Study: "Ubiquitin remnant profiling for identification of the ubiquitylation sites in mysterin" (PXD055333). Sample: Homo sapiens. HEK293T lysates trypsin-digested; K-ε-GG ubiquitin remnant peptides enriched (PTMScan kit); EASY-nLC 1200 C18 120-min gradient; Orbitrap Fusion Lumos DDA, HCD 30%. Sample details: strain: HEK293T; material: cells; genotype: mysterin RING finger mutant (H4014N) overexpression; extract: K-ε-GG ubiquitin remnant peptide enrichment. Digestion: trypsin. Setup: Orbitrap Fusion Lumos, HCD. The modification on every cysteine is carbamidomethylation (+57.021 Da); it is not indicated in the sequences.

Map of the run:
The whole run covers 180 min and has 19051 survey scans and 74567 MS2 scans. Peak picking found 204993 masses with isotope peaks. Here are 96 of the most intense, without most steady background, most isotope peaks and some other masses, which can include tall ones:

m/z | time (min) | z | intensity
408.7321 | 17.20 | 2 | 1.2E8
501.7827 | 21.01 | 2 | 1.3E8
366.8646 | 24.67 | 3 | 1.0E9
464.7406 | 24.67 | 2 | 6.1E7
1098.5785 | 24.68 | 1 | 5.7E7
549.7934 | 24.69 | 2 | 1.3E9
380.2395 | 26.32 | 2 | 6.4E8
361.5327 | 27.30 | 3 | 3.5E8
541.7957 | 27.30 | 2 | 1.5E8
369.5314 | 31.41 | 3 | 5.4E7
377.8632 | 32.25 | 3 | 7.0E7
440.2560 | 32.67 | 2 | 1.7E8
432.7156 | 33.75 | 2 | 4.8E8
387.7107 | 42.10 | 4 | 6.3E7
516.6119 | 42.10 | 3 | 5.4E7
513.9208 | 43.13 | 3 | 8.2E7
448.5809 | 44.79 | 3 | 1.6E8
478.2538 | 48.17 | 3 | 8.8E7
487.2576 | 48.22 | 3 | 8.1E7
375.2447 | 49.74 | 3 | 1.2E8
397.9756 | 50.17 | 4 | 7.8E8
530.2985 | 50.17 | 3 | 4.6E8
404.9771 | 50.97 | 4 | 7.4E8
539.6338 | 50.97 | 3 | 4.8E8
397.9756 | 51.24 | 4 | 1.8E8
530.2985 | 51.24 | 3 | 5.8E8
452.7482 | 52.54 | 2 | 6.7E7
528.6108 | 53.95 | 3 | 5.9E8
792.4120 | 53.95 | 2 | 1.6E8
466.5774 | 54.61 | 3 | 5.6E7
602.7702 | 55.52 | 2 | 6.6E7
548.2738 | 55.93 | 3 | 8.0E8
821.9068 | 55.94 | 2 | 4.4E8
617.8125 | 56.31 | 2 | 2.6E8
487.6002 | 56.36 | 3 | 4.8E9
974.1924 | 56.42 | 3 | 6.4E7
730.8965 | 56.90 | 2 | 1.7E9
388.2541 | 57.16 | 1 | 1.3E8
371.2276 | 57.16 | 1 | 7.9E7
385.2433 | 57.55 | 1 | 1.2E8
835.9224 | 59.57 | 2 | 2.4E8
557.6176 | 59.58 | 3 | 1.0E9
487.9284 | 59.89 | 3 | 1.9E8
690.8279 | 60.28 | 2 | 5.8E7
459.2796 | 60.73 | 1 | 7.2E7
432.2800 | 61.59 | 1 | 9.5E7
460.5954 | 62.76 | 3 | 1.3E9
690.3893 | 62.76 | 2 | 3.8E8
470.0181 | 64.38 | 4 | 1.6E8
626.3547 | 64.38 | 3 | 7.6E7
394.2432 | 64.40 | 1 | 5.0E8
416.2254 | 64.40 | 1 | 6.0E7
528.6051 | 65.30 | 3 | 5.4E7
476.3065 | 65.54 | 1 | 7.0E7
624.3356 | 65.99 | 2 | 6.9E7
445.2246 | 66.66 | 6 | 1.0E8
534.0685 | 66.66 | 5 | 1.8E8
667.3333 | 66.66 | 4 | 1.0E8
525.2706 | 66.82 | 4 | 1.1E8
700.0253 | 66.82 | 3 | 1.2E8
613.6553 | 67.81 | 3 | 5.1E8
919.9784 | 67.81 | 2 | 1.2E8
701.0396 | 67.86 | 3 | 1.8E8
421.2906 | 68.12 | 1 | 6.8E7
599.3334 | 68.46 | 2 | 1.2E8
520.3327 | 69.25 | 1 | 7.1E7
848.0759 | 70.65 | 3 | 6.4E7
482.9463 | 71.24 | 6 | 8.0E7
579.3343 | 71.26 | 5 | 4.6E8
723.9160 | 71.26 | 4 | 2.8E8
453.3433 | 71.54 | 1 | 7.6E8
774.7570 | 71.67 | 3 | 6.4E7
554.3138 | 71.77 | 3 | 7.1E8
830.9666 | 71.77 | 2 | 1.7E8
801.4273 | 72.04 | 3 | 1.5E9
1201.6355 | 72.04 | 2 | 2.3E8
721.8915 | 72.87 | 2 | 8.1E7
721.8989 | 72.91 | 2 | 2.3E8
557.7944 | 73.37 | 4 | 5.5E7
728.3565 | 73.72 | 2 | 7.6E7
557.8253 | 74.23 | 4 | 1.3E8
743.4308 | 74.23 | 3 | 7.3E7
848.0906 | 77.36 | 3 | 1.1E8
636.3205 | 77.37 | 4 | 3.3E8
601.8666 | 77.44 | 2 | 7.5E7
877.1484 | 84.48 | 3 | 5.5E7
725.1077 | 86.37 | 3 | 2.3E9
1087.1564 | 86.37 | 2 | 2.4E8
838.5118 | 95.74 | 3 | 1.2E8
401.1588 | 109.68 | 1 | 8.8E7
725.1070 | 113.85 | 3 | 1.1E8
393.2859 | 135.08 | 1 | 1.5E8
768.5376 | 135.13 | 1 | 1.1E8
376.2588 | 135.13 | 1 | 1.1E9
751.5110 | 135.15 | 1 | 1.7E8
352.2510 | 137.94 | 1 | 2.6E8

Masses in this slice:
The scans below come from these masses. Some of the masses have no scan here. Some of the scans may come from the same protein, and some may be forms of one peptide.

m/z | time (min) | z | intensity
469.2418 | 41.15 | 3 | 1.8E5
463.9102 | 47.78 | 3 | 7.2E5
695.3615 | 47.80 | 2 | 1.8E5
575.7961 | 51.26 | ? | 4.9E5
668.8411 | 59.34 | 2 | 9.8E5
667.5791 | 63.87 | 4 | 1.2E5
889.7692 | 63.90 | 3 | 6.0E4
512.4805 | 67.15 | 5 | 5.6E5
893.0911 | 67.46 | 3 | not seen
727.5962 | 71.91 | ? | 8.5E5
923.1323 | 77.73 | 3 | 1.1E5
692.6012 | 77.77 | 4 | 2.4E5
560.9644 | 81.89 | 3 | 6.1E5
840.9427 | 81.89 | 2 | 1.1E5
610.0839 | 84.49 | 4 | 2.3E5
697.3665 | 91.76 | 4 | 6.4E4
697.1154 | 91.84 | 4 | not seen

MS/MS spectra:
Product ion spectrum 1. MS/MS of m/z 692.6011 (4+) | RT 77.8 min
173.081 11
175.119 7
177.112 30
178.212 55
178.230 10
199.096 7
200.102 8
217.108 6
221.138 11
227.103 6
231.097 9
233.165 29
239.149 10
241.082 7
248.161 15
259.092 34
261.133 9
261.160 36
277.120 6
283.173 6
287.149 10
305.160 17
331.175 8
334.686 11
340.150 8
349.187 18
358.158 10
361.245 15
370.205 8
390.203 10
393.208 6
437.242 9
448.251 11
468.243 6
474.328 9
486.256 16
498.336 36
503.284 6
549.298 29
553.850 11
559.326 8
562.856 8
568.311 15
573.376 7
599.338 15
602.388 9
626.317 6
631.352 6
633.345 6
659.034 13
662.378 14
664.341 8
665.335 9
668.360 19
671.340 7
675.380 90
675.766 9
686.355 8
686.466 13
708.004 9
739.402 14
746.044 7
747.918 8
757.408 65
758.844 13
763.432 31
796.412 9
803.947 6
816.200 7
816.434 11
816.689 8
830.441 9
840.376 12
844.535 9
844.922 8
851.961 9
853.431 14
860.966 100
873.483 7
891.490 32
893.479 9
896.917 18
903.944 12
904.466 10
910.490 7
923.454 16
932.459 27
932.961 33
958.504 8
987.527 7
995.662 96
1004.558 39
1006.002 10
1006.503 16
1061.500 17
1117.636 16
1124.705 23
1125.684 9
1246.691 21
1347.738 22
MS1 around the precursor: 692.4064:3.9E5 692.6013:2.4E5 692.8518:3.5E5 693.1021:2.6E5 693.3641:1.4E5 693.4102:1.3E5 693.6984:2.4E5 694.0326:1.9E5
Identified fragments: [(248.161, "y2 +TK"), (361.245, "y3 +L"), (474.328, "y4 +I"), (602.388, "y5 +Q"), (844.535, "y6 +K[GG]"), (1004.558, "y7 +C"), (1117.636, "y8 +I"), (559.326, "y8^2"), (1246.691, "y9 +E"), (1347.738, "y10 +T"), (853.431, "y13^2 +DDQ"), (903.944, "y14^2 +T"), (932.459, "y15^2 +G"), (1006.002, "y16^2 +F"), (486.256, "b4"), (599.338, "b5 +I"), (757.408, "b7 +SA"), (904.466, "b8 +F"), (987.527, "y7-NH3"), (844.922, "y13-NH3^2"), (923.454, "y15-H2O^2"), (468.243, "b4-H2O"), (668.360, "b6-H2O"), (334.686, "b6-H2O^2"), (739.402, "b7-H2O"), (370.205, "b7-H2O^2"), (340.150, "EDL-H2O internal"), (358.158, "EDL internal"), (932.961, "y15^2+i"), (1006.503, "y16^2+i")]
Top candidate: KEDLISAFGTDDQTEICK[GG]QILTK [99%]
From: Ribosome maturation protein SBDS (SBDS, Q9Y3A5)

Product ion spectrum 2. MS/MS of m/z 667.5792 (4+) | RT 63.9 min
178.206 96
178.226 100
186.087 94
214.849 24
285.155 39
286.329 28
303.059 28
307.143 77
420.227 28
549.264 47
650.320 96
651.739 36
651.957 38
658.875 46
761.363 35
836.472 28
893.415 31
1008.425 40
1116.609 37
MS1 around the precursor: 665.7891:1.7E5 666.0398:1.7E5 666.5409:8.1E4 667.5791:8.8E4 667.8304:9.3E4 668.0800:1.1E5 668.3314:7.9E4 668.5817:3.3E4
Identified fragments: [(307.143, "y2 +CK"), (420.227, "y3 +I"), (549.264, "y4 +E"), (650.320, "y5 +T"), (893.415, "y7 +DQ"), (1008.425, "y8 +D"), (186.087, "b2 +GQ"), (285.155, "b3 +V")]
Top candidate: GQVAK[GG]KEDLISAFGTDDQTEICK [45%]; or GQVAKK[GG]EDLISAFGTDDQTEICK [40%]
Same sequence; the site is what is uncertain.
From: Ribosome maturation protein SBDS (SBDS, Q9Y3A5)

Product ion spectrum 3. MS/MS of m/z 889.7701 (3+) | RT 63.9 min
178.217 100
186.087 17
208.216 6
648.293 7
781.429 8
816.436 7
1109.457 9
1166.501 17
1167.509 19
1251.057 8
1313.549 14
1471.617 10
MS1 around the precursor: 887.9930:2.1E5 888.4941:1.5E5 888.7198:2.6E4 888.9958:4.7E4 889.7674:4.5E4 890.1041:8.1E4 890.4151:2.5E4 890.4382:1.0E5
Identified fragments: [(1109.457, "y9"), (1166.501, "y10 +G"), (1313.549, "y11 +F"), (1471.617, "y13 +SA"), (186.087, "b2 +GQ"), (648.293, "y11-H2O^2"), (1167.509, "y10+i")]
Top candidate: GQVAKK[GG]EDLISAFGTDDQTEICK [30%]; or GQVAK[GG]KEDLISAFGTDDQTEICK [30%]
Same sequence; the site is what is uncertain.
From: Ribosome maturation protein SBDS (SBDS, Q9Y3A5), if the peptide is right

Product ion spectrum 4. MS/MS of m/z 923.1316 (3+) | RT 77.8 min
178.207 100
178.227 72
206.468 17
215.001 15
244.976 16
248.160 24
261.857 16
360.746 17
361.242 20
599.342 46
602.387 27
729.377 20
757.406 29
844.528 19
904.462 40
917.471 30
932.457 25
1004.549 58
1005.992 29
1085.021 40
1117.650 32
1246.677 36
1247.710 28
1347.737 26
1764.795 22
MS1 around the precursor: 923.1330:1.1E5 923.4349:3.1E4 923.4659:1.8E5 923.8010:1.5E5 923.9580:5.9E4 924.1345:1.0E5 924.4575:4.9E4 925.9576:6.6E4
Same neutral mass as scan 1, at another charge and at about the same time. The peaks in common include scan 1's y5, y6, y7, y8, y9, y10, y15^2 and y16^2.
Identified fragments: [(248.160, "y2 +TK"), (361.242, "y3 +L"), (602.387, "y5 +QI"), (844.528, "y6 +K[GG]"), (1004.549, "y7 +C"), (1117.650, "y8 +I"), (1246.677, "y9 +E"), (1347.737, "y10 +T"), (932.457, "y15^2"), (1005.992, "y16^2 +F"), (1085.021, "y18^2 +SA"), (599.342, "b5"), (757.406, "b7 +SA"), (904.462, "b8 +F"), (917.471, "p-NH3^3")]
Top candidate: KEDLISAFGTDDQTEICK[GG]QILTK [99%]
From: Ribosome maturation protein SBDS (SBDS, Q9Y3A5)

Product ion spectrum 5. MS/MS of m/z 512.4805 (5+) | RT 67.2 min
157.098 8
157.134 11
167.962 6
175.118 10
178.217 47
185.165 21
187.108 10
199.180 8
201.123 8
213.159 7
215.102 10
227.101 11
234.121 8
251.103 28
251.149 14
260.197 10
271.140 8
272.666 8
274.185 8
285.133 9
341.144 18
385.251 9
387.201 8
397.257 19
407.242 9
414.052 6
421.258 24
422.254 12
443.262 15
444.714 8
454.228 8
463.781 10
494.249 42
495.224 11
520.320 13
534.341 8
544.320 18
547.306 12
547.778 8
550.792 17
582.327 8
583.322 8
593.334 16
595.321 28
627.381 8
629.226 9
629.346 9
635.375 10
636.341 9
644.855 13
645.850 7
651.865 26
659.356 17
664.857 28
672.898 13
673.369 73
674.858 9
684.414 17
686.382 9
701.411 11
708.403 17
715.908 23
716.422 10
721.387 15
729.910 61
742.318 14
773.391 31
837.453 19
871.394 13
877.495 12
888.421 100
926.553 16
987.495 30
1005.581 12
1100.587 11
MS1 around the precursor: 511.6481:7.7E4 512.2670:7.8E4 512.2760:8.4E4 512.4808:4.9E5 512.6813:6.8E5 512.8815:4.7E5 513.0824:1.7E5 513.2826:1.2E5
Identified fragments: [(260.197, "y2 +IK"), (397.257, "y3 +H"), (544.320, "y4 +F"), (272.666, "y4^2"), (659.356, "y5 +D"), (773.391, "y6 +N"), (387.201, "y6^2"), (888.421, "y7 +D"), (444.714, "y7^2"), (987.495, "y8 +V"), (494.249, "y8^2"), (1100.587, "y9 +L"), (550.792, "y9^2"), (157.098, "b2 +GV"), (407.242, "b4 +IH"), (877.495, "b7 +K[GG]DL"), (1005.581, "b8 +K"), (673.369, "b11^2 +PEN"), (729.910, "b12^2 +I"), (721.387, "b18^3"), (871.394, "y7-NH3"), (664.857, "b11-NH3^2"), (185.165, "VI-CO internal"), (187.108, "VD-CO internal"), (213.159, "VI internal"), (215.102, "VD internal"), (227.101, "PE internal"), (251.149, "IH internal"), (341.144, "PEN internal"), (454.228, "PENI internal")]
Top candidate: GVIHK[GG]DLKPENILVDNDFHIK [85%]; or GVIHKDLK[GG]PENILVDNDFHIK [15%]
Same sequence; the site is what is uncertain.
From: Receptor-interacting serine/threonine-protein kinase 1 (RIPK1, Q13546)

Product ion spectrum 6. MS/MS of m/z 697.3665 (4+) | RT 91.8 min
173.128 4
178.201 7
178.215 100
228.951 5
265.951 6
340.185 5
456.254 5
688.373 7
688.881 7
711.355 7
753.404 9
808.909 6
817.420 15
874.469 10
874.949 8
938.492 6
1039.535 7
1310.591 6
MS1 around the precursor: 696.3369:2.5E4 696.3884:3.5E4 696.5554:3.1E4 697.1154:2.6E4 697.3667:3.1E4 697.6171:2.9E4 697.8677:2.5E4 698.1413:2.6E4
Identified fragments: [(688.373, "y11^2"), (817.420, "y13^2 +EE"), (711.355, "b5"), (1039.535, "b8 +LSQ"), (808.909, "y13-NH3^2"), (688.881, "y11^2+i")]
Top candidate: FRPFYLSQLEESVEEDVKSLK[GG]K selected as M+1 [30%]; or FRPFYLSQLEESVEEDVK[GG]SLKK selected as M+1 [25%]
Same sequence; the site is what is uncertain.
From: Receptor-interacting serine/threonine-protein kinase 1 (RIPK1, Q13546), if the peptide is right

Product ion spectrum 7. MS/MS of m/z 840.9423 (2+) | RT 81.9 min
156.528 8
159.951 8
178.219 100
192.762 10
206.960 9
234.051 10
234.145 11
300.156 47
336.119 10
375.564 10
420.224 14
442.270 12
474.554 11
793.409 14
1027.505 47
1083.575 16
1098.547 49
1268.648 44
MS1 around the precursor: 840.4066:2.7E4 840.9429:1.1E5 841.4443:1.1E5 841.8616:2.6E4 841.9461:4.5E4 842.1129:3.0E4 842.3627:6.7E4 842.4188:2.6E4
Identified fragments: [(234.145, "y2 +SK"), (420.224, "y3 +W"), (793.409, "y5 +K[GG]M"), (1027.505, "y7 +SF"), (1098.547, "y8 +A"), (1268.648, "y10 +GL"), (300.156, "b3 +IAD")]
Top candidate: IADLGLASFK[GG]MWSK [99%]
From: Receptor-interacting serine/threonine-protein kinase 1 (RIPK1, Q13546)

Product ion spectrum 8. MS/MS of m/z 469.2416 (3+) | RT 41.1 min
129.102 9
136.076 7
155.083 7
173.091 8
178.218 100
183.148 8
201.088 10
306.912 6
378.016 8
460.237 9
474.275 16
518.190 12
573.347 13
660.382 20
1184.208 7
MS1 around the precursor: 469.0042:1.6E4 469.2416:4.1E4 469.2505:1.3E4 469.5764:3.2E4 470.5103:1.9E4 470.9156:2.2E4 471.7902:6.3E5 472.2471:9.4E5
Identified fragments: [(474.275, "y3 +K[GG]GR"), (573.347, "y4 +V"), (660.382, "y5 +S"), (201.088, "b2 +AE"), (518.190, "b5-H2O"), (173.091, "a2")]
Top candidate: AEM[Oxidation]STPLSVK[GG]GR [90%]
From: Receptor-interacting serine/threonine-protein kinase 1 (RIPK1, Q13546)

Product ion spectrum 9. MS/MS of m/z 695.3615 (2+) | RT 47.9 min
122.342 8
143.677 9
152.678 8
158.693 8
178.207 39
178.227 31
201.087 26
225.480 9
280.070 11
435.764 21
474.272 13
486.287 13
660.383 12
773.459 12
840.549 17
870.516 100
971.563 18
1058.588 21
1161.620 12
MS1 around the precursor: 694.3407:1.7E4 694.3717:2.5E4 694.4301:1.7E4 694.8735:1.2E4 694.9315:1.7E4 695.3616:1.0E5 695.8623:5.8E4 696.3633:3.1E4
Compared with scan 8, the neutral mass is about 15.99 Da lighter. Shared peaks include scan 8's b2, y3 and y5.
Identified fragments: [(474.272, "y3 +K[GG]GR"), (660.383, "y5 +SV"), (773.459, "y6 +L"), (870.516, "y7 +P"), (435.764, "y7^2"), (971.563, "y8 +T"), (486.287, "y8^2"), (1058.588, "y9 +S"), (201.087, "b2 +AE")]
Top candidate: AEMSTPLSVK[GG]GR [99%]
From: Receptor-interacting serine/threonine-protein kinase 1 (RIPK1, Q13546)

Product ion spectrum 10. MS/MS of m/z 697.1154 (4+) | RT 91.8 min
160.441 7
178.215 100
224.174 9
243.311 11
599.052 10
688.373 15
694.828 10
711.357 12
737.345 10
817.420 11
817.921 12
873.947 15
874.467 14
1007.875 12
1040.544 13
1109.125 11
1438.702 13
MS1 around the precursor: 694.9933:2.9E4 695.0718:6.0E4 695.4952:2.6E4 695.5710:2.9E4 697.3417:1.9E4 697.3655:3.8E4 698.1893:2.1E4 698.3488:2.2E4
Identified fragments: [(688.373, "y11^2"), (817.420, "y13^2 +EE"), (873.947, "y14^2 +L"), (711.357, "b5"), (817.921, "y13^2+i")]
Top candidate: FRPFYLSQLEESVEEDVKSLK[GG]K [30%]; or FRPFYLSQLEESVEEDVK[GG]SLKK [20%]; or FRPFYLSQLEESVEEDVKSLKK[GG] [5%]
Same sequence; the site is what is uncertain.
From: Receptor-interacting serine/threonine-protein kinase 1 (RIPK1, Q13546), if the peptide is right

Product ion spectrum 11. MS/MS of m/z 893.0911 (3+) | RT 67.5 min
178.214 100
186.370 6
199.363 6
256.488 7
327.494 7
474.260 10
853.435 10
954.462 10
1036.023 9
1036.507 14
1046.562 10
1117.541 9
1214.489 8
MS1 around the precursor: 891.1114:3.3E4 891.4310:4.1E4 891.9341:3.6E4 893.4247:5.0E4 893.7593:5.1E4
Identified fragments: [(474.260, "y4"), (853.435, "y14^2"), (954.462, "y16^2 +MA"), (1117.541, "y18^2 +YY")]
Top candidate: N[Deamidated]GGTLYYMAPEHLNDVNAK[GG]PTEK [45%]
From: Receptor-interacting serine/threonine-protein kinase 1 (RIPK1, Q13546), if the peptide is right

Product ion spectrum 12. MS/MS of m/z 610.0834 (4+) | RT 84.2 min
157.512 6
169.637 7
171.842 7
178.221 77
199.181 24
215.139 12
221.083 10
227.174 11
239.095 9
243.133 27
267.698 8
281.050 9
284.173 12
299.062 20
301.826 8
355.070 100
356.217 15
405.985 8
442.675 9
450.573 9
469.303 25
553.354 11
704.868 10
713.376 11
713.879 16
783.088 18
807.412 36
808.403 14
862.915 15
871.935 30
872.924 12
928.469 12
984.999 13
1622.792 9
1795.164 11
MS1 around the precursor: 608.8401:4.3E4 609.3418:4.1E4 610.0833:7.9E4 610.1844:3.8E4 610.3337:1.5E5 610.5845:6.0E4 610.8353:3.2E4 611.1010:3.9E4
Identified fragments: [(284.173, "y2 +HK"), (553.354, "y5 +GVI"), (713.376, "y11^2"), (807.412, "y13^2 +GM"), (871.935, "y14^2 +E"), (928.469, "y15^2 +I"), (984.999, "y16^2 +I"), (227.174, "b2 +II"), (469.303, "b4 +LE"), (704.868, "y11-NH3^2"), (862.915, "y14-H2O^2"), (199.181, "a2"), (356.217, "ILE internal"), (713.879, "y11^2+i")]
Top candidate: IILEIIEGMCYLHGK[GG]GVIHK [90%]
From: Receptor-interacting serine/threonine-protein kinase 1 (RIPK1, Q13546)

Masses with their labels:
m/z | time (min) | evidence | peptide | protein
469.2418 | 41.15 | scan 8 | AEM[Oxidation]STPLSVK[GG]GR | RIPK1
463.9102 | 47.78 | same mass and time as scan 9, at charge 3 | AEMSTPLSVK[GG]GR | RIPK1
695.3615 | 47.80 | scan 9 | AEMSTPLSVK[GG]GR | RIPK1
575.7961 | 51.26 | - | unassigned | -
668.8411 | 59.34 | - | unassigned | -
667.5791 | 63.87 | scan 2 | GQVAK[GG]KEDLISAFGTDDQTEICK (site uncertain) | SBDS
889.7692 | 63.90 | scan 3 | GQVAKK[GG]EDLISAFGTDDQTEICK (only a guess) | SBDS, if the peptide is right
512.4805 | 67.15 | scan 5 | GVIHK[GG]DLKPENILVDNDFHIK (site uncertain) | RIPK1
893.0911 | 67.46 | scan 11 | N[Deamidated]GGTLYYMAPEHLNDVNAK[GG]PTEK (only a guess) | RIPK1, if the peptide is right
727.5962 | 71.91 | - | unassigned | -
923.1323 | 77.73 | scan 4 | KEDLISAFGTDDQTEICK[GG]QILTK | SBDS
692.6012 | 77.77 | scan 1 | KEDLISAFGTDDQTEICK[GG]QILTK | SBDS
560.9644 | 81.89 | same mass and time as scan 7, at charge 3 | IADLGLASFK[GG]MWSK | RIPK1
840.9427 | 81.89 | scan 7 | IADLGLASFK[GG]MWSK | RIPK1
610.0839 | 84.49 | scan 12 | IILEIIEGMCYLHGK[GG]GVIHK | RIPK1
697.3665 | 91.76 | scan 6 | FRPFYLSQLEESVEEDVKSLK[GG]K selected as M+1 (only a guess) | RIPK1, if the peptide is right
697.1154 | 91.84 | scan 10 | FRPFYLSQLEESVEEDVKSLK[GG]K (only a guess) | RIPK1, if the peptide is right

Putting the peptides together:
- Scans 1, 2 and 4: 2 peptides of Ribosome maturation protein SBDS (SBDS, Q9Y3A5). These scans cover residues 63-90 of its 250 residues. Scan 3 may belong here too.
- Scans 5, 7, 8, 9 and 12: 4 peptides of Receptor-interacting serine/threonine-protein kinase 1 (RIPK1, Q13546). These scans cover residues 106-167 of its 671 residues. Scans 6, 10 and 11 may belong here too.